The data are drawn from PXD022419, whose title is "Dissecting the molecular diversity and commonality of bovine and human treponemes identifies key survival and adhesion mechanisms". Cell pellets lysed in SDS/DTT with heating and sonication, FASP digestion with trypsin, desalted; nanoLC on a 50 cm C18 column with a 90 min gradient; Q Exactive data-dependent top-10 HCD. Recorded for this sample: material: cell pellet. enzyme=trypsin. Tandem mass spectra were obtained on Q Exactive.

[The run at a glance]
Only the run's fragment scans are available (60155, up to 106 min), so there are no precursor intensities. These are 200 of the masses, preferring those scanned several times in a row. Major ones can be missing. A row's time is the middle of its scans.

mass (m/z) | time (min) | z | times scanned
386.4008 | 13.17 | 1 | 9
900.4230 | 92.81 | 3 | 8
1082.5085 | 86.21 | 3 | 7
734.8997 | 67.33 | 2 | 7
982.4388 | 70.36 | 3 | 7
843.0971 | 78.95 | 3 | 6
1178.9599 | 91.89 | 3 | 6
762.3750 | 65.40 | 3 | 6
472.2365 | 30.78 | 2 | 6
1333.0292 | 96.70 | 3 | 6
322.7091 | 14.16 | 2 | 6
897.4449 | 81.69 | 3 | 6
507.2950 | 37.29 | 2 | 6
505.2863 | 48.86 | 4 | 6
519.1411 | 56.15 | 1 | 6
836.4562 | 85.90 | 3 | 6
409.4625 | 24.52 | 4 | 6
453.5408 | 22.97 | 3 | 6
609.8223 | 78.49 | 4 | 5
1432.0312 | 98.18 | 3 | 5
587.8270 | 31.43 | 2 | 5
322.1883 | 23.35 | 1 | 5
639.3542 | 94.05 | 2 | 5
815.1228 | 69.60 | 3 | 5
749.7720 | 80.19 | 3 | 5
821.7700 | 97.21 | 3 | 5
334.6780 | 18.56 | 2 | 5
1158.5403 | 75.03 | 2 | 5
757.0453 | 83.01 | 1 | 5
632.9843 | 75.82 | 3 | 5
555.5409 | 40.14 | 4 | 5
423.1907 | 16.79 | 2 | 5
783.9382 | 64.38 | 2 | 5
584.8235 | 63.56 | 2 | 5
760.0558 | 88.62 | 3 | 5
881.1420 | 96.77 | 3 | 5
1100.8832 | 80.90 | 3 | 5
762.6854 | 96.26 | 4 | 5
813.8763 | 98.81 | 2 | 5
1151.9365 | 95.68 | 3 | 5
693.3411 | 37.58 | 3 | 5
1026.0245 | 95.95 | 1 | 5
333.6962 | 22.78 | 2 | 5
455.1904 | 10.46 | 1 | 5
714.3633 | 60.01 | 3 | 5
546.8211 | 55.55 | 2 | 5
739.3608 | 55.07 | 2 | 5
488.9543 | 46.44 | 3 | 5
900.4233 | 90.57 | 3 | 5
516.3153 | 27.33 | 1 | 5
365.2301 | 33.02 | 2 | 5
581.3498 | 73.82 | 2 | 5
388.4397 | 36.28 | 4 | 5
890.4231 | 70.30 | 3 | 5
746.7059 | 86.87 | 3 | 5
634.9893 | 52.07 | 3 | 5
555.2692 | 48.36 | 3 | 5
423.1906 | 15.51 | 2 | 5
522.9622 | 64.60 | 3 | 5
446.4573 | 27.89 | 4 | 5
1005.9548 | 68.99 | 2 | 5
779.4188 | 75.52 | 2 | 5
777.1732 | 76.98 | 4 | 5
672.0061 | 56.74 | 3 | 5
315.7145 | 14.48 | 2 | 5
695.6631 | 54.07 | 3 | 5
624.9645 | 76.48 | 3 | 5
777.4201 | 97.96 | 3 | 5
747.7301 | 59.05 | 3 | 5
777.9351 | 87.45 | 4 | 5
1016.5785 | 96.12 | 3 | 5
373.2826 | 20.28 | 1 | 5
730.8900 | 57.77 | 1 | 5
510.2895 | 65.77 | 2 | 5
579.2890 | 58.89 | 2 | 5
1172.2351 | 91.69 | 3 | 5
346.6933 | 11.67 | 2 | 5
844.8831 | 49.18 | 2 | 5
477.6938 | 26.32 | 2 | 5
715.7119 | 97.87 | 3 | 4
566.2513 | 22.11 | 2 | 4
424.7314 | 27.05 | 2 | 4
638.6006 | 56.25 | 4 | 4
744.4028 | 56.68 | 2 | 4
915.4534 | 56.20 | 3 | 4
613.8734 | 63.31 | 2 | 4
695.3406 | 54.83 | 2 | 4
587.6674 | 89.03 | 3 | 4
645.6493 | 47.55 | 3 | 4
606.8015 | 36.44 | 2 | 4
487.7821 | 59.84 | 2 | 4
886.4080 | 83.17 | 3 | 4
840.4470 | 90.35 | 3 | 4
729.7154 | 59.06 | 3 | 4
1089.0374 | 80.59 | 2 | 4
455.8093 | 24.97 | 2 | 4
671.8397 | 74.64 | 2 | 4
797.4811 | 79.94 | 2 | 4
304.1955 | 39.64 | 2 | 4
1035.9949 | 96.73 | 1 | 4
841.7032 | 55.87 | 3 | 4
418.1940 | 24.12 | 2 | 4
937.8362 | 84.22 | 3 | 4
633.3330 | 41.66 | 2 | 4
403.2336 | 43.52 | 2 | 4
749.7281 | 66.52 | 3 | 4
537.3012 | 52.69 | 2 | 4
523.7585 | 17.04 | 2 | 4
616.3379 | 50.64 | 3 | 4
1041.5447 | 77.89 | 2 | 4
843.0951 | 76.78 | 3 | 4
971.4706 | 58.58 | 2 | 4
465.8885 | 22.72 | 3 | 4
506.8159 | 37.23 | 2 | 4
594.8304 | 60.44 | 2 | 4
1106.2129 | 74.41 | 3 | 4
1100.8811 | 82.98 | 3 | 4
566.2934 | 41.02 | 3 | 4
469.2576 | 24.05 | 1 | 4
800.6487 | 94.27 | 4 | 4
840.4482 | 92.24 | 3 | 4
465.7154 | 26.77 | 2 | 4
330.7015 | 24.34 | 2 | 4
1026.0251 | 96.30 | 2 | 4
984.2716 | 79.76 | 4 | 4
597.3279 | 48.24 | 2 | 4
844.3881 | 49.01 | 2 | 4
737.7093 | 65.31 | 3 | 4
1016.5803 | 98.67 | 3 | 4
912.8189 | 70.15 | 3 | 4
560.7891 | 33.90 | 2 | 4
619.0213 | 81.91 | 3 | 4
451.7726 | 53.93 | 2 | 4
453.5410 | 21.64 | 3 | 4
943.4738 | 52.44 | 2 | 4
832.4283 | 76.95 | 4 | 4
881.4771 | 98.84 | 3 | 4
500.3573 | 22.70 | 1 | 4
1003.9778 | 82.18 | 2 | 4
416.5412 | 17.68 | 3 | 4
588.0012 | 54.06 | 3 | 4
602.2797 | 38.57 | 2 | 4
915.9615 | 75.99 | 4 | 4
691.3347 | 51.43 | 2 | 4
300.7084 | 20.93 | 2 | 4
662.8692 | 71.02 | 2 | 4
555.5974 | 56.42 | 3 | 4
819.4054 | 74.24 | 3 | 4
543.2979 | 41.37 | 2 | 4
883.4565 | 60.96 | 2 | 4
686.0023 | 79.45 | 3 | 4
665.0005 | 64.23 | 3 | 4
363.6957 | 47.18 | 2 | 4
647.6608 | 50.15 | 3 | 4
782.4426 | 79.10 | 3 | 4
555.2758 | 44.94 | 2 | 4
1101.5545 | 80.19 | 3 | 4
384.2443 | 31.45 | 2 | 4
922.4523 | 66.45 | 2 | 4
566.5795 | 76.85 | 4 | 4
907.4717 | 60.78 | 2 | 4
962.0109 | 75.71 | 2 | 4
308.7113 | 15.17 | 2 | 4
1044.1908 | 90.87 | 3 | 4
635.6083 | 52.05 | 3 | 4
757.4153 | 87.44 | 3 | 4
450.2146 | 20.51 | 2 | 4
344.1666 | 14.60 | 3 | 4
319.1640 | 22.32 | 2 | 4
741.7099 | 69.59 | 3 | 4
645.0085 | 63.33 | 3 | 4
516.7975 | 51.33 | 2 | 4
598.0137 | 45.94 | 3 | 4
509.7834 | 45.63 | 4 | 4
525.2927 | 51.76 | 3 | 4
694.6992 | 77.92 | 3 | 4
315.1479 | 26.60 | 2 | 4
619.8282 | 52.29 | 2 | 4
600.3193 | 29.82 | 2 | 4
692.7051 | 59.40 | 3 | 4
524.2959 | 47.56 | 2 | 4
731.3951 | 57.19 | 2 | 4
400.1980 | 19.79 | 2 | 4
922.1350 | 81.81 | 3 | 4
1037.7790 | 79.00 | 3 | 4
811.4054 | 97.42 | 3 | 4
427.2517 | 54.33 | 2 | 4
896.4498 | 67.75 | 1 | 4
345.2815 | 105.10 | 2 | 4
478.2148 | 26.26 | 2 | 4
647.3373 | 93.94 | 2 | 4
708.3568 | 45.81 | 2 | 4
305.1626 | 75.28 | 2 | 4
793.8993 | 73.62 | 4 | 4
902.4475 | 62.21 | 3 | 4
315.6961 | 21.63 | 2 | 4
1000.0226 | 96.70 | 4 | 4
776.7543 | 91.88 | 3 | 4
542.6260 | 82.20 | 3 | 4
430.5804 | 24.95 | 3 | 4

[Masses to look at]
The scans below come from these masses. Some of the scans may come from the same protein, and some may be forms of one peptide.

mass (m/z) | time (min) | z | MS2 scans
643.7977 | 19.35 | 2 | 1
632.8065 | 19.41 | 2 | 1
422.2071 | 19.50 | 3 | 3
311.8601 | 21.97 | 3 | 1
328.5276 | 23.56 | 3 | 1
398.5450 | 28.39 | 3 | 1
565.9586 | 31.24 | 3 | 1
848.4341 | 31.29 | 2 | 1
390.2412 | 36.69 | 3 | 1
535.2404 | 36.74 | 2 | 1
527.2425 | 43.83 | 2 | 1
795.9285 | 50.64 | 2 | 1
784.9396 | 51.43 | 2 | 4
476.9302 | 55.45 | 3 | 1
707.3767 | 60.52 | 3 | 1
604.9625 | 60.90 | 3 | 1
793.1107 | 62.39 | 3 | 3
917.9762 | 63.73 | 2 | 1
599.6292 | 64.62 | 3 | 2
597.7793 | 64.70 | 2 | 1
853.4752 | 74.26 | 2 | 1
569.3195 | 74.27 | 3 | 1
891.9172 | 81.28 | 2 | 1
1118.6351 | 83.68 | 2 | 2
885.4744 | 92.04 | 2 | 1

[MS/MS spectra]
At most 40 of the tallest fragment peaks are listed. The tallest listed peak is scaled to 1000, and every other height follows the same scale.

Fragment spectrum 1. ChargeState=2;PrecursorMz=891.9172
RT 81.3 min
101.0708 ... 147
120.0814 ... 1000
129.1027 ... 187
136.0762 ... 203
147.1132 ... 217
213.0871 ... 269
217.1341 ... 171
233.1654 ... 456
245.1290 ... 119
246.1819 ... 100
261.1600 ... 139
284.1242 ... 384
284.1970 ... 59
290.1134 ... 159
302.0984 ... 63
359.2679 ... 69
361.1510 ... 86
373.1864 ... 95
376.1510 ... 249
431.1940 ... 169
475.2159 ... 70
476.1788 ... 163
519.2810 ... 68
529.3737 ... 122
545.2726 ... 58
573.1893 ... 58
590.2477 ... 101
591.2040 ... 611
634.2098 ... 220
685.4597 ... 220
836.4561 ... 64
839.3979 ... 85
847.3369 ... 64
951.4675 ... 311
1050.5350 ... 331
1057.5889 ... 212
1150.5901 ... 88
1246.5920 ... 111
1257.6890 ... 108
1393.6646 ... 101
Best hit: none found
Some peaks fit a peptide that may have been co-isolated: FLPDYVDEQKTGIFPADPFQSLDQEGVGLLVK (4+, m/z 892.21): 147.1132 y1+, 246.1819 y2+, 261.1600 b2+, 359.2679 y3+, 529.3737 y5+, 685.4597 y7+, 1057.5889 y10+, 1393.6646 b12+

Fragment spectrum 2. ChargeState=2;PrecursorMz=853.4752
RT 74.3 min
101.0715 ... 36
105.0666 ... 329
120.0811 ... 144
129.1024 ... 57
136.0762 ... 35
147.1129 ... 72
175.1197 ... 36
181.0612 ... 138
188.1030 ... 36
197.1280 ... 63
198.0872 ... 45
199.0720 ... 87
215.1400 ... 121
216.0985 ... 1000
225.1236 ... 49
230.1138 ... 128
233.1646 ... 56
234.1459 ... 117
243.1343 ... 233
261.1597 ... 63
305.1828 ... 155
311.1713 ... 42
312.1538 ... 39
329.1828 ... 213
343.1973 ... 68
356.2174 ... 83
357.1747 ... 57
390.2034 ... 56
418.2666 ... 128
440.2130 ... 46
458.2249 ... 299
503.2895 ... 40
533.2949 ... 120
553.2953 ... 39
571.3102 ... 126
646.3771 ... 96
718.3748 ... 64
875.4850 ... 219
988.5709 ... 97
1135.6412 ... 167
Best hit: SQIELFITQLDIASK
ID confidence: 99%
Alternatives: none
Source protein: Hydrolase, TatD family (FUT82_06230, A0A0B7GR35, Treponema phagedenis)
Peaks accounted for: 147.1129 y1+, 234.1459 y2+, 305.1828 y3+, 418.2666 y4+, 533.2949 y5+, 646.3771 y6+, 875.4850 y8+, 988.5709 y9+, 1135.6412 y10+, 216.0985 b2+, 329.1828 b3+, 458.2249 b4+, 571.3102 b5+, 718.3748 b6+, 129.1024 y1-H2O+, 198.0872 b2-H2O+, 199.0720 b2-NH3+, 311.1713 b3-H2O+, 312.1538 b3-NH3+, 440.2130 b4-H2O+, 553.2953 b5-H2O+, 188.1030 a2+, 197.1280 int(IT-H2O), 215.1400 int(IT), 225.1236 int(IE-H2O), 230.1138 int(TQ), 233.1646 int(LF-CO), 243.1343 int(IE), 261.1597 int(LF), 343.1973 int(ITQ), 356.2174 int(IEL), 357.1747 int(QLD), 390.2034 int(ELF), 503.2895 int(IELF), 101.0715 imm Q, 120.0811 imm F

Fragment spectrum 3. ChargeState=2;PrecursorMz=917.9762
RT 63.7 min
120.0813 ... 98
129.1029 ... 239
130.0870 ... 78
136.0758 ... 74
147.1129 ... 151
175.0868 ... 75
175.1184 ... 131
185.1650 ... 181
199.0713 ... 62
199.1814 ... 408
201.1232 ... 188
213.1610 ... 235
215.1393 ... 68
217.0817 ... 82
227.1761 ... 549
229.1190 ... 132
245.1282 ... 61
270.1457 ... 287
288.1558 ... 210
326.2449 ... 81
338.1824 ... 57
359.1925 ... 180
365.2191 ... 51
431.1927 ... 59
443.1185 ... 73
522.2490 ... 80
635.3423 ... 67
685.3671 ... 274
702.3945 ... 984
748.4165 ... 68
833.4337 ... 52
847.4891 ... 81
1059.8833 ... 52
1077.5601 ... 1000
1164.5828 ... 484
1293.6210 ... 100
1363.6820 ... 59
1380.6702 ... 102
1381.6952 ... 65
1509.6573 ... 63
Best hit: ILVESESPFMPPAVYR
ID confidence: 99%
Alternatives: none
Source protein: Hydrolase, TatD family (FUT82_06230, A0A0B7GR35, Treponema phagedenis)
Peaks accounted for: 175.1184 y1+, 338.1824 y2+, 702.3945 y6+, 833.4337 y7+, 1077.5601 y9+, 1164.5828 y10+, 1293.6210 y11+, 1380.6702 y12+, 227.1761 b2+, 326.2449 b3+, 685.3671 y6-NH3+, 199.1814 a2+, 185.1650 int(LV-CO), 199.0713 int(ES-H2O), 201.1232 int(VE-CO), 213.1610 int(LV), 217.0817 int(ES), 229.1190 int(VE), 245.1282 int(PF), 365.2191 int(PPAV), 120.0813 imm F, 136.0758 imm Y

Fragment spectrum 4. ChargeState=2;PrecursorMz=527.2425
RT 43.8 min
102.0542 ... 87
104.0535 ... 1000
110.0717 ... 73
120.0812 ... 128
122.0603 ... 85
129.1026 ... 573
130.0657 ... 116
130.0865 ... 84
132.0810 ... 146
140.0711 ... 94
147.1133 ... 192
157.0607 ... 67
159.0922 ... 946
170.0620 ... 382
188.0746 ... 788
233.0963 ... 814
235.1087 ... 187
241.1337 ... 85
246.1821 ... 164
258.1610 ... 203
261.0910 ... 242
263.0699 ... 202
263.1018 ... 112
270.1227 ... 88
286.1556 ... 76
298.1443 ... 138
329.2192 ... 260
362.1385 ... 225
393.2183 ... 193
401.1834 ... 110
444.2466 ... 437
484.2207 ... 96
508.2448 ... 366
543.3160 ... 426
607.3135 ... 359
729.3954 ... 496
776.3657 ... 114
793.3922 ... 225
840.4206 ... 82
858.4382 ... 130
Best hit: MEWVDM(ox)VK
ID confidence: 99%
Alternatives: none
Source protein: Chaperonin GroEL (groL, A0A0B7GQ81, Treponema phagedenis)
Peaks accounted for: 147.1133 y1+, 246.1821 y2+, 393.2183 y3+, 508.2448 y4+, 607.3135 y5+, 793.3922 y6+, 261.0910 b2+, 129.1026 y1-H2O+, 130.0865 y1-NH3+, 329.2192 y3-CH4SO+, 444.2466 y4-CH4SO+, 543.3160 y5-CH4SO+, 729.3954 y6-CH4SO+, 776.3657 y6-NH3+, 858.4382 y7-CH4SO+, 233.0963 a2+, 258.1610 int(WV-CO), 263.0699 int(DM(ox)), 286.1556 int(WV), 362.1385 int(VDM(ox)), 401.1834 int(WVD), 102.0542 imm E, 104.0535 imm M, 159.0922 imm W

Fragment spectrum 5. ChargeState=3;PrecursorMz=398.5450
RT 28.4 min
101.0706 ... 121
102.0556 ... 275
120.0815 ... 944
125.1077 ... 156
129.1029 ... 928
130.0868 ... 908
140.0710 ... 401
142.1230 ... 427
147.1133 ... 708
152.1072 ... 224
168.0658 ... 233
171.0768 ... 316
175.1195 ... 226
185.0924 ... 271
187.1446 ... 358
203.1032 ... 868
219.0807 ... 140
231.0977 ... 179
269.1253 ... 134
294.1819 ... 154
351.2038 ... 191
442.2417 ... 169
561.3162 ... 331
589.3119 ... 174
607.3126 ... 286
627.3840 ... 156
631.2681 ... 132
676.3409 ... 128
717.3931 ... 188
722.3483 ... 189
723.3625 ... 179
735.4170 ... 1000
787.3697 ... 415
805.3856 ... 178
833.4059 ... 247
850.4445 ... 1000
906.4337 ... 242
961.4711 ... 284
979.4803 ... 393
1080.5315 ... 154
Best hit: LTEDERVGFK
ID confidence: 99%
Alternatives: none
Source protein: Chaperonin GroEL (groL, A0A0B7GQ81, Treponema phagedenis)
Peaks accounted for: 147.1133 y1+, 294.1819 y2+, 351.2038 y3+, 735.4170 y6+, 850.4445 y7+, 979.4803 y8+, 1080.5315 y9+, 129.1029 y1-H2O+, 130.0868 y1-NH3+, 961.4711 y8-H2O+, 187.1446 a2+, 203.1032 int(TE-CO), 231.0977 int(TE), 442.2417 int(ERVG), 102.0556 imm E, 120.0815 imm F

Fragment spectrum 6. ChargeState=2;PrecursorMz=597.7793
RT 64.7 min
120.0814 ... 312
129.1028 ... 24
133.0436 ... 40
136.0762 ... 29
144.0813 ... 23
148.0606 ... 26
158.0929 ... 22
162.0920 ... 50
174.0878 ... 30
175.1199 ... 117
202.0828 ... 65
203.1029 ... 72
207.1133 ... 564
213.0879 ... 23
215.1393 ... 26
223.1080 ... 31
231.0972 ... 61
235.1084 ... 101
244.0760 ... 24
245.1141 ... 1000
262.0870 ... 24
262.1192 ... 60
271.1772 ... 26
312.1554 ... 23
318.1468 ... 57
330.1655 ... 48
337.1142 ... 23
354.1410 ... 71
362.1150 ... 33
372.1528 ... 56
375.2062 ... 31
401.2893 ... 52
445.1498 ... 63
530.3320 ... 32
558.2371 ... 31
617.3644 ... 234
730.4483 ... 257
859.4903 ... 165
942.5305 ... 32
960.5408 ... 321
Best hit: NSC(cam)TIFNIPE
ID confidence: 90%
Alternatives: none
Source protein: Hydrolase, TatD family (FUT82_06230, A0A0B7GR35, Treponema phagedenis)
Peaks accounted for: 148.0606 y1+, 245.1141 y2+, 202.0828 b2+, 362.1150 b3+, 445.1498 b4-H2O+, 558.2371 b5-H2O+, 174.0878 a2+, 120.0814 imm F, 133.0436 imm C(cam)
Probable co-eluting peptide: SFTELSELLR (2+, m/z 597.82): 175.1199 y1+, 235.1084 b2+, 401.2893 y3+, 530.3320 y4+, 617.3644 y5+, 730.4483 y6+, 859.4903 y7+, 960.5408 y8+

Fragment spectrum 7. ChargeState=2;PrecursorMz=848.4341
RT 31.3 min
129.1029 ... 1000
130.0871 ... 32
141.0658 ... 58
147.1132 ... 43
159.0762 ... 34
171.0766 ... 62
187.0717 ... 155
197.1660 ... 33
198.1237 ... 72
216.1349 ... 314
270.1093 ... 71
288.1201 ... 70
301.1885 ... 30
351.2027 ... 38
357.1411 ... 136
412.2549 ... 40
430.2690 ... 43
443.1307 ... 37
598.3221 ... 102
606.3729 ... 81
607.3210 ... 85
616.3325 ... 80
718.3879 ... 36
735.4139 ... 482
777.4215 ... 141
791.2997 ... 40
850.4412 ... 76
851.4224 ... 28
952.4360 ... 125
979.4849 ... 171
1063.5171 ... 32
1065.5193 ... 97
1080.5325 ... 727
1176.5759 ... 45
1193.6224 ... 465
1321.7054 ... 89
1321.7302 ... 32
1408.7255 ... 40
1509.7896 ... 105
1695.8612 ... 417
Against scan 5, the neutral mass is about 502.24 Da heavier. Recurring here: that scan's y1+, y3+, y6+, y7+, y8+ and y9+.
Best hit: ADTSKLTEDERVGFK
ID confidence: 99%
Alternatives: none
Source protein: Chaperonin GroEL (groL, A0A0B7GQ81, Treponema phagedenis)
Peaks accounted for: 147.1132 y1+, 351.2027 y3+, 606.3729 y5+, 735.4139 y6+, 850.4412 y7+, 979.4849 y8+, 1080.5325 y9+, 1193.6224 y10+, 1321.7054 y11+, 1509.7896 y13+, 187.0717 b2+, 288.1201 b3+, 616.3325 b6+, 129.1029 y1-H2O+, 130.0871 y1-NH3+, 718.3879 y6-NH3+, 1063.5171 y9-NH3+, 270.1093 b3-H2O+, 357.1411 b4-H2O+, 598.3221 b6-H2O+, 159.0762 a2+, 1695.8612 precursor+, 198.1237 int(SK-H2O), 216.1349 int(SK), 430.2690 int(TSKL)

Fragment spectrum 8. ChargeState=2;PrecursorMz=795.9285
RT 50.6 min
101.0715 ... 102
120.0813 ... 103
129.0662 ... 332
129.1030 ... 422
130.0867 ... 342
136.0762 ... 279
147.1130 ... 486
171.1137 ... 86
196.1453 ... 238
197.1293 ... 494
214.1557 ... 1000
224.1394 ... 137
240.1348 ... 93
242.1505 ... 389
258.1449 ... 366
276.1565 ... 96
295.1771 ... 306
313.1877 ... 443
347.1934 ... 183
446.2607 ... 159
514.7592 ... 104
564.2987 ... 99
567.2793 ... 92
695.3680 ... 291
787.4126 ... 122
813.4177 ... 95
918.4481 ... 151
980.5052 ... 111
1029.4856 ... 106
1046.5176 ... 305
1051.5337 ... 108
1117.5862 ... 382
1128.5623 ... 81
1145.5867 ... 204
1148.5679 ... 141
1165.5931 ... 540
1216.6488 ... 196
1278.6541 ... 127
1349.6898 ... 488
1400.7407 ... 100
Best hit: QIAINAGLDGAVVAEK + a sodium ion in place of a proton (+21.982 Da) (site open)
ID confidence: 90%
Alternatives: none
Source protein: Chaperonin GroEL (groL, A0A0B7GQ81, Treponema phagedenis)
Peaks accounted for: 147.1130 y1+, 276.1565 y2+, 347.1934 y3+, 446.2607 y4+, 980.5052 y10+, 1051.5337 y11+, 1165.5931 y12+, 1278.6541 y13+, 1349.6898 y14+, 242.1505 b2+, 313.1877 b3+, 918.4481 b9+, 1046.5176 b11+, 1145.5867 b12+, 129.1030 y1-H2O+, 130.0867 y1-NH3+, 258.1449 y2-H2O+, 1148.5679 y12-NH3+, 224.1394 b2-H2O+, 295.1771 b3-H2O+, 1029.4856 b11-NH3+, 1128.5623 b12-NH3+, 101.0715 a1+, 214.1557 a2+, 787.4126 precursor-NH3++, 129.0662 int(AG), 171.1137 int(GL)

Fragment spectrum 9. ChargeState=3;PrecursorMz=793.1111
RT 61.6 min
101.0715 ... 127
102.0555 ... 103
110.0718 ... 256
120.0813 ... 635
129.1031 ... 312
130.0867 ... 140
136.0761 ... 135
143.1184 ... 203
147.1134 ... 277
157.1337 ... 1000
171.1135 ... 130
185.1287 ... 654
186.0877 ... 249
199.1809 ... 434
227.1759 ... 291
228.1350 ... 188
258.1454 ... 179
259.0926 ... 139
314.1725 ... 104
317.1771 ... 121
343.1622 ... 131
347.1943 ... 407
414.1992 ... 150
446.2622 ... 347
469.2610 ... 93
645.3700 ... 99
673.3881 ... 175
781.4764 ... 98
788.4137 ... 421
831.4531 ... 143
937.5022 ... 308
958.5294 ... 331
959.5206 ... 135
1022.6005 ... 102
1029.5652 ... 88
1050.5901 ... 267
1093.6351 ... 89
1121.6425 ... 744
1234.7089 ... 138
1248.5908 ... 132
Against scan 8, this peptide measures about 786.47 Da heavier. Recurring here: scan 8's y1+, y3+ and y4+.
Best hit: ALEEPIRQIAINAGLDGAVVAEK
ID confidence: 99%
Alternatives: none
Source protein: Chaperonin GroEL (groL, A0A0B7GQ81, Treponema phagedenis)
Peaks accounted for: 147.1134 y1+, 347.1943 y3+, 446.2622 y4+, 673.3881 y7+, 788.4137 y8+, 958.5294 y10+, 1029.5652 y11+, 185.1287 b2+, 314.1725 b3+, 937.5022 b8+, 469.2610 b8++, 1050.5901 b9+, 1121.6425 b10+, 1234.7089 b11+, 129.1031 y1-H2O+, 130.0867 y1-NH3+, 258.1454 y2-H2O+, 157.1337 a2+, 1022.6005 a9+, 1093.6351 a10+, 143.1184 int(GL-CO), 171.1135 int(GL), 186.0877 int(NA), 228.1350 int(IN), 259.0926 int(EE), 343.1622 int(GLDG), 101.0715 imm Q, 102.0555 imm E

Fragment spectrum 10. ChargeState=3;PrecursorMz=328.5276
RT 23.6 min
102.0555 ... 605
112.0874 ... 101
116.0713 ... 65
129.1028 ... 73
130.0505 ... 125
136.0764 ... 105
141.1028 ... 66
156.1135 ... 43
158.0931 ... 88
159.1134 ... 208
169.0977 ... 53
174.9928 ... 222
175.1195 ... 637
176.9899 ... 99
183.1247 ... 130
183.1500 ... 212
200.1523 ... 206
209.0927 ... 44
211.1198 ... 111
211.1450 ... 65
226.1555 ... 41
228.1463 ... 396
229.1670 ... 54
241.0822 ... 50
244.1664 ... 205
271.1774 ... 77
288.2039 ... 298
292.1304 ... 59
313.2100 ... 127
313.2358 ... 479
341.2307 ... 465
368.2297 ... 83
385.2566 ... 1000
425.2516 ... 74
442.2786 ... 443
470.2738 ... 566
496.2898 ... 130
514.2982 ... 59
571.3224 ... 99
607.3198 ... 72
Best hit: RALEEPIR
ID confidence: 99%
Alternatives: none
Source protein: Chaperonin GroEL (groL, A0A0B7GQ81, Treponema phagedenis)
Peaks accounted for: 175.1195 y1+, 288.2039 y2+, 385.2566 y3+, 514.2982 y4+, 228.1463 b2+, 341.2307 b3+, 470.2738 b4+, 158.0931 y1-NH3+, 271.1774 y2-NH3+, 368.2297 y3-NH3+, 496.2898 y4-H2O+, 211.1198 b2-NH3+, 200.1523 a2+, 313.2358 a3+, 442.2786 a4+, 183.1500 int(PI-CO), 211.1450 int(PI), 102.0555 imm E, 112.0874 imm R-NH3

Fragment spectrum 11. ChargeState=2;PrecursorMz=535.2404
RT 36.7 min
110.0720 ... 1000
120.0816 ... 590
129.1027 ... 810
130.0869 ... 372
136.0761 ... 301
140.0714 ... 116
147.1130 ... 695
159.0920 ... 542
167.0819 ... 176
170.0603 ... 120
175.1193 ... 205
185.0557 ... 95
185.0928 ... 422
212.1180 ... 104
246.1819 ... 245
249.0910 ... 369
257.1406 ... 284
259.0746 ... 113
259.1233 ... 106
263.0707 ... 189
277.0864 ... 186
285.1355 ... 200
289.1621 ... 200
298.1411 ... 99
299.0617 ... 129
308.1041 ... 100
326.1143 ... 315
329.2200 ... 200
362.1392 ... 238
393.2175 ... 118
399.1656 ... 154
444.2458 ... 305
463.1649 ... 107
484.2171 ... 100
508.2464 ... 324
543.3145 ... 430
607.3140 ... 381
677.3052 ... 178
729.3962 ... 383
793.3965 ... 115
Against scan 4, the neutral mass is about 16.00 Da heavier. Recurring here: scan 4's y1+, y2+, y3+, y4+, y5+ and y6+. Moved by the same mass: scan 4's b2+ to 277.0864.
Best hit: M(ox)EWVDM(ox)VK
ID confidence: 99%
Alternatives: none
Source protein: Chaperonin GroEL (groL, A0A0B7GQ81, Treponema phagedenis)
Peaks accounted for: 147.1130 y1+, 246.1819 y2+, 393.2175 y3+, 508.2464 y4+, 607.3140 y5+, 793.3965 y6+, 277.0864 b2+, 463.1649 b3+, 129.1027 y1-H2O+, 130.0869 y1-NH3+, 329.2200 y3-CH4SO+, 444.2458 y4-CH4SO+, 543.3145 y5-CH4SO+, 729.3962 y6-CH4SO+, 259.0746 b2-H2O+, 399.1656 b3-CH4SO+, 249.0910 a2+, 362.1392 int(VDM(ox)), 159.0920 imm W

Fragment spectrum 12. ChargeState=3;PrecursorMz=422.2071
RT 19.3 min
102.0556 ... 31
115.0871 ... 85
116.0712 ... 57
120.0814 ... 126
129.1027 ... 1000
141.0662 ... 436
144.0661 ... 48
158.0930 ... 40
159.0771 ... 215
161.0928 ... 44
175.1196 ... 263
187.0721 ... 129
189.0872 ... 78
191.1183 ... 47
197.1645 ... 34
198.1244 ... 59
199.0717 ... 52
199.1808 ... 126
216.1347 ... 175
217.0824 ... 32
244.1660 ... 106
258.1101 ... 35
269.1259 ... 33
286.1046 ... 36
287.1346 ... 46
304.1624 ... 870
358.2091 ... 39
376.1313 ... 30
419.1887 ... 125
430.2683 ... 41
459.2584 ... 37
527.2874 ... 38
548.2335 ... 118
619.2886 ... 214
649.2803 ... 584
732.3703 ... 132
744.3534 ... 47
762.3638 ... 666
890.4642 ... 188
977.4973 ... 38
Against scan 7, the neutral mass is about 431.25 Da lighter. Recurring here: scan 7's b2+. Moved by the same mass: scan 7's y5+ to 175.1196 (y1+ here), y6+ to 304.1624 (y2+ here), y7+ to 419.1887 (y3+ here), y8+ to 548.2335 (y4+ here), y9+ to 649.2803 (y5+ here).
Best hit: ADTSKLTEDER
ID confidence: 99%
Alternatives: none
Source protein: Chaperonin GroEL (groL, A0A0B7GQ81, Treponema phagedenis)
Peaks accounted for: 175.1196 y1+, 304.1624 y2+, 419.1887 y3+, 548.2335 y4+, 649.2803 y5+, 762.3638 y6+, 890.4642 y7+, 977.4973 y8+, 187.0721 b2+, 158.0930 y1-NH3+, 287.1346 y2-NH3+, 744.3534 y6-H2O+, 159.0771 a2+, 161.0928 int(TS-CO), 189.0872 int(TS), 198.1244 int(SK-H2O), 199.0717 int(DT-H2O), 216.1347 int(SK), 217.0824 int(DT), 430.2683 int(TSKL), 102.0556 imm E

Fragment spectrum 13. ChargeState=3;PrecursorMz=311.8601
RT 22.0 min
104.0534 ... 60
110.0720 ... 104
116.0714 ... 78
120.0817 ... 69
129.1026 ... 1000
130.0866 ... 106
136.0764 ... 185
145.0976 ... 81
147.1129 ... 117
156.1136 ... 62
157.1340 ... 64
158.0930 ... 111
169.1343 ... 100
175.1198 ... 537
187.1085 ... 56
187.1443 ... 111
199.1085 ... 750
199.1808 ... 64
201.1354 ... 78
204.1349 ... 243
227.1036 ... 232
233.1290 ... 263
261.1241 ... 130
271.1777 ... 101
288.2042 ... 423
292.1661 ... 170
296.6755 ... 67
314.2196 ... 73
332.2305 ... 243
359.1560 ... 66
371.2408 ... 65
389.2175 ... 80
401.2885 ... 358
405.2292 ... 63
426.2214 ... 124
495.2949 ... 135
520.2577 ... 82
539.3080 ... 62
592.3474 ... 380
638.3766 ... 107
Best hit: VPVVIHNR
ID confidence: 98%
Alternatives: none
Source protein: Hydrolase, TatD family (FUT82_06230, A0A0B7GR35, Treponema phagedenis)
Peaks accounted for: 175.1198 y1+, 426.2214 y3+, 539.3080 y4+, 638.3766 y5+, 158.0930 y1-NH3+, 169.1343 a2+, 110.0720 imm H

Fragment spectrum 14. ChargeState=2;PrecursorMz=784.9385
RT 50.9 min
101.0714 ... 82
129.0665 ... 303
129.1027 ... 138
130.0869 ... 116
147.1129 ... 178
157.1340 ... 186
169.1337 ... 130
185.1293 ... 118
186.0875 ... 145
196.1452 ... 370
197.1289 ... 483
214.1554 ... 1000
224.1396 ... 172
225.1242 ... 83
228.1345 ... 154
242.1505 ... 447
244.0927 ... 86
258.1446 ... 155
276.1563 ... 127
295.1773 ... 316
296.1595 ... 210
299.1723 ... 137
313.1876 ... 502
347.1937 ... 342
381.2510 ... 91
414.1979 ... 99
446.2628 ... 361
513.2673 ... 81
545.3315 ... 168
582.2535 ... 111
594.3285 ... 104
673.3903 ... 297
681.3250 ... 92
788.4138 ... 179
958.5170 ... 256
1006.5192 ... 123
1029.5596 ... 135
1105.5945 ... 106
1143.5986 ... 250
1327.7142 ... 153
Relative to scan 8, this peptide measures about 21.98 Da lighter. Shared peaks include scan 8's b2+, b3+, y1+, y2+, y3+ and y4+. Shifted by that mass: that scan's y10+ to 958.5170, y11+ to 1029.5596, y12+ to 1143.5986, y14+ to 1327.7142.
Best hit: QIAINAGLDGAVVAEK
ID confidence: 99%
Alternatives: none
Source protein: Chaperonin GroEL (groL, A0A0B7GQ81, Treponema phagedenis)
Peaks accounted for: 147.1129 y1+, 276.1563 y2+, 347.1937 y3+, 446.2628 y4+, 545.3315 y5+, 673.3903 y7+, 788.4138 y8+, 958.5170 y10+, 1029.5596 y11+, 1143.5986 y12+, 1327.7142 y14+, 242.1505 b2+, 313.1876 b3+, 129.1027 y1-H2O+, 130.0869 y1-NH3+, 258.1446 y2-H2O+, 224.1396 b2-H2O+, 225.1242 b2-NH3+, 295.1773 b3-H2O+, 296.1595 b3-NH3+, 594.3285 b6-NH3+, 1105.5945 b12-H2O+, 101.0714 a1+, 214.1554 a2+, 129.0665 int(AG), 157.1340 int(IA-CO), 185.1293 int(IA), 186.0875 int(NA), 228.1345 int(IN), 244.0927 int(DGA), 299.1723 int(AIN)

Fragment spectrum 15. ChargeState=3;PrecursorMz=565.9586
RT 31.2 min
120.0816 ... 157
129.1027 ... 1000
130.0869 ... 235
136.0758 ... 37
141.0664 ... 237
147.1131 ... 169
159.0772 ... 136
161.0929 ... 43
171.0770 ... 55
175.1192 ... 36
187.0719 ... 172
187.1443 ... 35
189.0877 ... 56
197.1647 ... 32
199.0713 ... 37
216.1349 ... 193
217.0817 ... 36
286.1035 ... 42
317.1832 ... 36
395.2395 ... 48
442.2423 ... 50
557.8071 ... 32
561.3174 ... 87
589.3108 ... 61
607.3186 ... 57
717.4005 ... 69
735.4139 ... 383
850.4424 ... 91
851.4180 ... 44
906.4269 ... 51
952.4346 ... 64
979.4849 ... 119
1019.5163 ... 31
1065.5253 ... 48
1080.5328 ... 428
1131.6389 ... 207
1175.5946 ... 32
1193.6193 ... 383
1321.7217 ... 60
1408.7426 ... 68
Same neutral mass as scan 7, in a different charge state and at about the same time. The peaks in common include that scan's b2+, y1+, y6+, y7+, y8+, y9+, y10+ and y11+.
Best hit: ADTSKLTEDERVGFK
ID confidence: 99%
Alternatives: none
Source protein: Chaperonin GroEL (groL, A0A0B7GQ81, Treponema phagedenis)
Peaks accounted for: 147.1131 y1+, 735.4139 y6+, 850.4424 y7+, 979.4849 y8+, 1080.5328 y9+, 1193.6193 y10+, 1321.7217 y11+, 1408.7426 y12+, 187.0719 b2+, 129.1027 y1-H2O+, 130.0869 y1-NH3+, 717.4005 y6-H2O+, 1175.5946 y10-H2O+, 159.0772 a2+, 161.0929 int(TS-CO), 171.0770 int(TS-H2O), 189.0877 int(TS), 199.0713 int(DT-H2O), 216.1349 int(SK), 217.0817 int(DT), 317.1832 int(TSK), 442.2423 int(ERVG), 120.0816 imm F

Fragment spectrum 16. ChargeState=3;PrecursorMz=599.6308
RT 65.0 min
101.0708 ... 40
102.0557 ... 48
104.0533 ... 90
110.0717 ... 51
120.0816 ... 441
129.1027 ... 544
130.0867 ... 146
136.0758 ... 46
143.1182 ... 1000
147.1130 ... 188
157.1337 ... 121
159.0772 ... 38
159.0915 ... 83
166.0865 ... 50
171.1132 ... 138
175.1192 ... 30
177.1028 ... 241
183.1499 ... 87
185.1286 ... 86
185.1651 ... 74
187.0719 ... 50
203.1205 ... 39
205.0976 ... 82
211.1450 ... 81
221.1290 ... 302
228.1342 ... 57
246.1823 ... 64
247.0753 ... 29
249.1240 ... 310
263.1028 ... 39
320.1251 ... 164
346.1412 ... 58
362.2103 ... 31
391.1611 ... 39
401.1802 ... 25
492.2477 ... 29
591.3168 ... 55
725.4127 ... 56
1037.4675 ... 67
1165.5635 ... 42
Best hit: GIGFDAAKMEWVDMVK
ID confidence: 99%
Alternatives: none
Source protein: Chaperonin GroEL (groL, A0A0B7GQ81, Treponema phagedenis)
Peaks accounted for: 147.1130 y1+, 246.1823 y2+, 492.2477 y4+, 591.3168 y5+, 1037.4675 y8+, 1165.5635 y9+, 171.1132 b2+, 228.1342 b3+, 129.1027 y1-H2O+, 130.0867 y1-NH3+, 143.1182 a2+, 159.0772 int(DA-CO), 177.1028 int(GF-CO), 187.0719 int(DA), 205.0976 int(GF), 247.0753 int(DM), 263.1028 int(FD), 320.1251 int(GFD), 346.1412 int(VDM), 391.1611 int(GFDA), 401.1802 int(WVD), 102.0557 imm E, 104.0533 imm M, 120.0816 imm F, 159.0915 imm W

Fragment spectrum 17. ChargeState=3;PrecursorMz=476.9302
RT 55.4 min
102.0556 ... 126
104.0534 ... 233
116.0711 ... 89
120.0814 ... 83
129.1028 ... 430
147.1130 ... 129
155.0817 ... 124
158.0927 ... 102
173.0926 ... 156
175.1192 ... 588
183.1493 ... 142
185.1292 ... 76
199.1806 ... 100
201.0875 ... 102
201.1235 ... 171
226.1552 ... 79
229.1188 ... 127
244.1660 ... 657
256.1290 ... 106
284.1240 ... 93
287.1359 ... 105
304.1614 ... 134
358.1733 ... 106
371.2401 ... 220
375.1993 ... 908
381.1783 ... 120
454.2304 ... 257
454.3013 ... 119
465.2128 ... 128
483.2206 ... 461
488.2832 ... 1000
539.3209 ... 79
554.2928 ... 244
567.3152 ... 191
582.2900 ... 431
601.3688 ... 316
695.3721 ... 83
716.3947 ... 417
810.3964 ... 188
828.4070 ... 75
Best hit: EAGKDVLDILAER
ID confidence: 99%
Alternatives: none
Source protein: Hydrolase, TatD family (FUT82_06230, A0A0B7GR35, Treponema phagedenis)
Peaks accounted for: 175.1192 y1+, 304.1614 y2+, 375.1993 y3+, 488.2832 y4+, 601.3688 y5+, 716.3947 y6+, 201.0875 b2+, 828.4070 b8+, 158.0927 y1-NH3+, 287.1359 y2-NH3+, 358.1733 y3-NH3+, 483.2206 b5-H2O+, 582.2900 b6-H2O+, 695.3721 b7-H2O+, 810.3964 b8-H2O+, 102.0556 a1+, 173.0926 a2+, 185.1292 int(LA), 201.1235 int(LD-CO), 229.1188 int(LD)

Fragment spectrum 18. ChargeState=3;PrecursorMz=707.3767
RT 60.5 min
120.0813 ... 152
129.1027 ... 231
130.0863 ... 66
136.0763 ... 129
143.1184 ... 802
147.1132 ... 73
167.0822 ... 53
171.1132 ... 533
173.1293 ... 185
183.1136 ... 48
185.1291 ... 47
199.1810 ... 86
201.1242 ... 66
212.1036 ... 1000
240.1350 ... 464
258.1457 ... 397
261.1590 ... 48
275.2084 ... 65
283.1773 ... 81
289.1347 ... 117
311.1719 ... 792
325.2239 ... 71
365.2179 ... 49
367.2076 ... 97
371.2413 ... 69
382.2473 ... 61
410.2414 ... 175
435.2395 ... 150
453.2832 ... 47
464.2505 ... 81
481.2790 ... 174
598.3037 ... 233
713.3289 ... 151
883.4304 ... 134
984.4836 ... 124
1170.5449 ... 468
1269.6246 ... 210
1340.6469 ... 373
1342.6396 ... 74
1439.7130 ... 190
Best hit: GLSLPNVVAVGETGLDYC(cam)KK
ID confidence: 99%
Alternatives: none
Source protein: Hydrolase, TatD family (FUT82_06230, A0A0B7GR35, Treponema phagedenis)
Peaks accounted for: 147.1132 y1+, 275.2084 y2+, 435.2395 y3+, 598.3037 y4+, 713.3289 y5+, 883.4304 y7+, 984.4836 y8+, 1170.5449 y10+, 1269.6246 y11+, 1340.6469 y12+, 1439.7130 y13+, 171.1132 b2+, 258.1457 b3+, 129.1027 y1-H2O+, 130.0863 y1-NH3+, 240.1350 b3-H2O+, 143.1184 a2+, 173.1293 int(LS-CO), 183.1136 int(LS-H2O), 201.1242 int(LS), 212.1036 int(PN), 289.1347 int(C(cam)K), 311.1719 int(PNV), 410.2414 int(PNVV), 481.2790 int(PNVVA), 136.0763 imm Y

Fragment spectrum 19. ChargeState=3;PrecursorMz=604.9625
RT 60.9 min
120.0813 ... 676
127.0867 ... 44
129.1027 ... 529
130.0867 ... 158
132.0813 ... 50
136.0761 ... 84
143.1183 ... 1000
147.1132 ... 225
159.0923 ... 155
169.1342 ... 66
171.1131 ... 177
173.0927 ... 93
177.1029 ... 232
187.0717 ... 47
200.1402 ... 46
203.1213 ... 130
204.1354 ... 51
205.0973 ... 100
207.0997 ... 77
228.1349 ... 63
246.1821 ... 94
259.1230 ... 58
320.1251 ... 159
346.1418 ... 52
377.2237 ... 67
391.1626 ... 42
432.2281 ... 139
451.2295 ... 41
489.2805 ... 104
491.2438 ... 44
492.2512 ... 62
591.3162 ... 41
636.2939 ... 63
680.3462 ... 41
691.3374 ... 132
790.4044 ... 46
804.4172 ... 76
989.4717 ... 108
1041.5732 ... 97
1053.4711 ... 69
Compared with scan 16, this peptide measures about 16.00 Da heavier. Shared peaks include scan 16's b2+, b3+, y1+, y2+, y4+ and y5+. Shifted by that mass: that scan's y8+ to 1053.4711.
Best hit: GIGFDAAKM(ox)EWVDMVK
ID confidence: 99%
Alternatives: none
Source protein: Chaperonin GroEL (groL, A0A0B7GQ81, Treponema phagedenis)
Peaks accounted for: 147.1132 y1+, 246.1821 y2+, 377.2237 y3+, 492.2512 y4+, 591.3162 y5+, 1053.4711 y8+, 171.1131 b2+, 228.1349 b3+, 129.1027 y1-H2O+, 130.0867 y1-NH3+, 143.1183 a2+, 200.1402 a3+, 177.1029 int(GF-CO), 187.0717 int(DA), 205.0973 int(GF), 320.1251 int(GFD), 346.1418 int(VDM), 391.1626 int(GFDA), 120.0813 imm F, 159.0923 imm W

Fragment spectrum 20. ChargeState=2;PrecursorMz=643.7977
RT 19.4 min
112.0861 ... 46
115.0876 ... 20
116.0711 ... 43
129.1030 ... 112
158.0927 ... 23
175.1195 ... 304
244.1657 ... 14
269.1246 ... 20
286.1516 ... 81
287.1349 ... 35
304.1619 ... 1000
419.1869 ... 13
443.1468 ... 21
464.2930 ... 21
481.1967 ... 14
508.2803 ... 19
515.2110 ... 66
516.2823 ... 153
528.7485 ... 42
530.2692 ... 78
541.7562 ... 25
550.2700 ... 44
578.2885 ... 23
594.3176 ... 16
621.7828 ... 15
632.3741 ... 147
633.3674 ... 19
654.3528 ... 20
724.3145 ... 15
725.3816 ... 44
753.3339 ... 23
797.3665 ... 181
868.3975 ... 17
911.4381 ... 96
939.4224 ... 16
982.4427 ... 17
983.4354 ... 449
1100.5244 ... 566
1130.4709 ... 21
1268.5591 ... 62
Best hit: ADTSKLTEDER plus a sodium ion in place of a proton (+21.982 Da), site not determined
ID confidence: 40%
Alternatives: none
Source protein: Chaperonin GroEL (groL, A0A0B7GQ81, Treponema phagedenis), if the peptide is right
Peaks accounted for: 175.1195 y1+, 304.1619 y2+, 419.1869 y3+, 1100.5244 y9+, 868.3975 b8+, 983.4354 b9+, 158.0927 y1-NH3+, 286.1516 y2-H2O+, 287.1349 y2-NH3+, 982.4427 y8-NH3+, 541.7562 y9-H2O++, 112.0861 imm R-NH3

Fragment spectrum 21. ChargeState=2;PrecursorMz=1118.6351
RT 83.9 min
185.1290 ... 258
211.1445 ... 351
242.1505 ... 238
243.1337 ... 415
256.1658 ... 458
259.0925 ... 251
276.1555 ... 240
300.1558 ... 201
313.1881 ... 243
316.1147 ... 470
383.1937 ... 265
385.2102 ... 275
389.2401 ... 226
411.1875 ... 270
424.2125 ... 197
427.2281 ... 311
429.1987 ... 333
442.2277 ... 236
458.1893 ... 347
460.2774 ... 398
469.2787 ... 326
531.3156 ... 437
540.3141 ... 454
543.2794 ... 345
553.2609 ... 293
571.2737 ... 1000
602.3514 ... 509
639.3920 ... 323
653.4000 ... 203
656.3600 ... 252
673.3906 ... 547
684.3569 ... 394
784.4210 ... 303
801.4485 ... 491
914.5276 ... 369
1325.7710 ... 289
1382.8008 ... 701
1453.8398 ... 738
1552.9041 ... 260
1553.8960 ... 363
Best hit: AAIEEGIVAGGGLALIQAAAALEK
ID confidence: 98%
Alternatives: none
Source protein: Chaperonin GroEL (groL, A0A0B7GQ81, Treponema phagedenis)
Peaks accounted for: 276.1555 y2+, 389.2401 y3+, 460.2774 y4+, 531.3156 y5+, 602.3514 y6+, 673.3906 y7+, 801.4485 y8+, 914.5276 y9+, 1325.7710 y14+, 1382.8008 y15+, 1453.8398 y16+, 1552.9041 y17+, 256.1658 b3+, 385.2102 b4+, 571.2737 b6+, 684.3569 b7+, 656.3600 y7-NH3+, 784.4210 y8-NH3+, 553.2609 b6-H2O+, 543.2794 a6+, 185.1290 int(AI), 242.1505 int(IQ), 243.1337 int(IE), 259.0925 int(EE), 300.1558 int(EGI), 313.1881 int(IQA), 316.1147 int(EEG), 429.1987 int(IEEG), 1553.8960 y17+ isotope

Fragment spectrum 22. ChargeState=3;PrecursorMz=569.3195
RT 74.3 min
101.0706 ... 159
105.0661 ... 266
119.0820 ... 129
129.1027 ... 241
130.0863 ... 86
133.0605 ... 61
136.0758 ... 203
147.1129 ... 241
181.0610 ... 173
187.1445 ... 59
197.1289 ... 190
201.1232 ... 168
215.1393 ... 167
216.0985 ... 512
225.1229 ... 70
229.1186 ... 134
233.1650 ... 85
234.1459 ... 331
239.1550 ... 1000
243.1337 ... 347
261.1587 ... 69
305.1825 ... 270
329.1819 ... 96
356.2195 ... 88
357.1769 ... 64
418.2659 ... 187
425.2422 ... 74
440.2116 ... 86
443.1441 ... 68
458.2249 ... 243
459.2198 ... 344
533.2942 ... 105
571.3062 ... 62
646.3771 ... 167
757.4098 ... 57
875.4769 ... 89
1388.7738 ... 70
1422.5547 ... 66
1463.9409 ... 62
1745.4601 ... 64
Same neutral mass as scan 2, at another charge and at about the same time. Recurring here: scan 2's b5+, y1+, y2+, y3+, y4+, y5+, y6+ and y8+.
Best hit: SQIELFITQLDIASK
ID confidence: 99%
Alternatives: none
Source protein: Hydrolase, TatD family (FUT82_06230, A0A0B7GR35, Treponema phagedenis)
Peaks accounted for: 147.1129 y1+, 234.1459 y2+, 305.1825 y3+, 418.2659 y4+, 533.2942 y5+, 646.3771 y6+, 875.4769 y8+, 216.0985 b2+, 329.1819 b3+, 458.2249 b4+, 571.3062 b5+, 129.1027 y1-H2O+, 130.0863 y1-NH3+, 201.1232 y4-NH3++, 757.4098 y7-NH3+, 440.2116 b4-H2O+, 356.2195 int(IEL), 357.1769 int(QLD), 101.0706 imm Q

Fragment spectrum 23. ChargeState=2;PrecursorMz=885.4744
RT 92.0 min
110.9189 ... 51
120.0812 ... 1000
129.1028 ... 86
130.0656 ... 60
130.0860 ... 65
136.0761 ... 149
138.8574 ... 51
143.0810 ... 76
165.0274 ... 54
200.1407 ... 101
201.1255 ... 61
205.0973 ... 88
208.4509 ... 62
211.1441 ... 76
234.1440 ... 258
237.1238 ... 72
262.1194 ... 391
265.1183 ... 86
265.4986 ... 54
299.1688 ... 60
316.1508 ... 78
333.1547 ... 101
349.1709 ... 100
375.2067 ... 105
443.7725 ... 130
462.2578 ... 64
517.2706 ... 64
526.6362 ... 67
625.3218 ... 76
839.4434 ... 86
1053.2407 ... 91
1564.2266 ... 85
Best hit: AAFNLVSDLLTYIDSK
ID confidence: 90%
Alternatives: none
Source protein: Apolipoprotein N-acyltransferase (lnt, A0A0B7GZY8, Treponema phagedenis)
Peaks accounted for: 234.1440 y2+, 349.1709 y3+, 462.2578 y4+, 625.3218 y5+, 839.4434 y7+, 143.0810 b2+, 517.2706 b5+, 129.1028 y1-H2O+, 130.0860 y1-NH3+, 237.1238 int(TY-CO), 262.1194 int(FN), 265.1183 int(TY), 316.1508 int(SDL), 333.1547 int(AFN), 120.0812 imm F, 136.0761 imm Y

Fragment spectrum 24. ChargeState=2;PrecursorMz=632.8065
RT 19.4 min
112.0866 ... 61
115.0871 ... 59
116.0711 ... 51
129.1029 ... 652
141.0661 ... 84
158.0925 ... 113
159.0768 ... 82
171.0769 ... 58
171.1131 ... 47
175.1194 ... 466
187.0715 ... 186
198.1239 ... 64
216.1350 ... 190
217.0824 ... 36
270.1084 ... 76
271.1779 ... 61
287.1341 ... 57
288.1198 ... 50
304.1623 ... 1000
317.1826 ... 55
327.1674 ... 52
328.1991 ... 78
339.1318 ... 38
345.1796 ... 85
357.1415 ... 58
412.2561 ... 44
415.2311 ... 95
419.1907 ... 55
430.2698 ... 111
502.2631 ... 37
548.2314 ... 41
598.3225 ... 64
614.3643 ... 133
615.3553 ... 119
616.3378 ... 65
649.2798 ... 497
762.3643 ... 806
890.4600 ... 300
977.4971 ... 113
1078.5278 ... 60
The same neutral mass as scan 12, at another charge and at about the same time. Shared peaks include that scan's y1+, y2+, y3+, y4+, y5+, y6+, y7+ and y8+.
Best hit: ADTSKLTEDER
ID confidence: 99%
Alternatives: none
Source protein: Chaperonin GroEL (groL, A0A0B7GQ81, Treponema phagedenis)
Peaks accounted for: 175.1194 y1+, 304.1623 y2+, 419.1907 y3+, 548.2314 y4+, 649.2798 y5+, 762.3643 y6+, 890.4600 y7+, 977.4971 y8+, 187.0715 b2+, 288.1198 b3+, 616.3378 b6+, 158.0925 y1-NH3+, 287.1341 y2-NH3+, 270.1084 b3-H2O+, 357.1415 b4-H2O+, 598.3225 b6-H2O+, 159.0768 a2+, 198.1239 int(SK-H2O), 216.1350 int(SK), 217.0824 int(DT), 317.1826 int(TSK), 430.2698 int(TSKL), 112.0866 imm R-NH3

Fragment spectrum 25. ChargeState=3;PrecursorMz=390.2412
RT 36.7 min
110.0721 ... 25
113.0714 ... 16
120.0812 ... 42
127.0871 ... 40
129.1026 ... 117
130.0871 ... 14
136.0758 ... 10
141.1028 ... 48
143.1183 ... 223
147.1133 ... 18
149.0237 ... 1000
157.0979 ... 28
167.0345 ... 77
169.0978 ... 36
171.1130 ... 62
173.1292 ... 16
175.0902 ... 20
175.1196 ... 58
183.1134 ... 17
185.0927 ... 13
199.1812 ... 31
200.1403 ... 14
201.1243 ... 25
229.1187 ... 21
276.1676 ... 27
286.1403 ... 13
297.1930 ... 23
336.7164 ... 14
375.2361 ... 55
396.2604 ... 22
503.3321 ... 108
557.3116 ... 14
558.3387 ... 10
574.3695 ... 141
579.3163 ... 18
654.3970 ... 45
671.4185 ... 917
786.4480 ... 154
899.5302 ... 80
Best hit: VGIIDPAKVTR
ID confidence: 99%
Alternatives: none
Source protein: Chaperonin GroEL (groL, A0A0B7GQ81, Treponema phagedenis)
Peaks accounted for: 175.1196 y1+, 276.1676 y2+, 375.2361 y3+, 503.3321 y4+, 574.3695 y5+, 671.4185 y6+, 786.4480 y7+, 899.5302 y8+, 157.0979 b2+, 654.3970 y6-NH3+, 129.1026 a2+, 141.1028 int(PA-CO), 143.1183 int(GI-CO), 169.0978 int(PA), 171.1130 int(GI), 173.1292 int(VT-CO), 183.1134 int(VT-H2O), 200.1403 int(AK), 201.1243 int(VT), 229.1187 int(ID), 297.1930 int(PAK), 396.2604 int(PAKV)

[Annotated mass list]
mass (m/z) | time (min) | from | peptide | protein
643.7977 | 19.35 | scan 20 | ADTSKLTEDER with a sodium ion in place of a proton (+21.982 Da); the site is not settled (only a guess) | groL, if the peptide is right
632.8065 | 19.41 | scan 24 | ADTSKLTEDER | groL
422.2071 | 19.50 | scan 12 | ADTSKLTEDER | groL
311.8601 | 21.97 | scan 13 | VPVVIHNR | Hydrolase, TatD family (A0A0B7GR35)
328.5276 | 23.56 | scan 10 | RALEEPIR | groL
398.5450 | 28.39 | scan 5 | LTEDERVGFK | groL
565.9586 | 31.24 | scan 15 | ADTSKLTEDERVGFK | groL
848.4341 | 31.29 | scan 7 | ADTSKLTEDERVGFK | groL
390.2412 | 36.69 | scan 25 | VGIIDPAKVTR | groL
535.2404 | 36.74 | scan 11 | M(ox)EWVDM(ox)VK | groL
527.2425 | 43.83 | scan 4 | MEWVDM(ox)VK | groL
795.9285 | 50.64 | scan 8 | QIAINAGLDGAVVAEK + a sodium ion in place of a proton (+21.982 Da) (site open) | groL
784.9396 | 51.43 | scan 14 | QIAINAGLDGAVVAEK | groL
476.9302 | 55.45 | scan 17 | EAGKDVLDILAER | Hydrolase, TatD family (A0A0B7GR35)
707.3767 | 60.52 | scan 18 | GLSLPNVVAVGETGLDYC(cam)KK | Hydrolase, TatD family (A0A0B7GR35)
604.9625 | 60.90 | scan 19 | GIGFDAAKM(ox)EWVDMVK | groL
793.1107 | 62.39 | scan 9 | ALEEPIRQIAINAGLDGAVVAEK | groL
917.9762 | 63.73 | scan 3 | ILVESESPFMPPAVYR | Hydrolase, TatD family (A0A0B7GR35)
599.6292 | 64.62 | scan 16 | GIGFDAAKMEWVDMVK | groL
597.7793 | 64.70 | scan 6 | NSC(cam)TIFNIPE | Hydrolase, TatD family (A0A0B7GR35)
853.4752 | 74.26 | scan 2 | SQIELFITQLDIASK | Hydrolase, TatD family (A0A0B7GR35)
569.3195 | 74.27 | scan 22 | SQIELFITQLDIASK | Hydrolase, TatD family (A0A0B7GR35)
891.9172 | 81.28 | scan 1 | unknown | -
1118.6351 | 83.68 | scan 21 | AAIEEGIVAGGGLALIQAAAALEK | groL
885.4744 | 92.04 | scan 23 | AAFNLVSDLLTYIDSK | lnt

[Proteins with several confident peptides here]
- Scans 2, 3, 6, 13, 17, 18 and 22: 6 peptides of Hydrolase, TatD family (FUT82_06230, A0A0B7GR35, Treponema phagedenis). These scans cover residues 83-102, 108-122, 125-145, 199-214 and 248-257 of its 257 residues.
- Scans 4, 5, 7, 8, 9, 10, 11, 12, 14, 15, 16, 19, 21, 24 and 25: 10 peptides of Chaperonin GroEL (groL, A0A0B7GQ81, Treponema phagedenis). These scans cover residues 404-442, 446-469 and 475-501 of its 544 residues. Scan 20 may belong here too.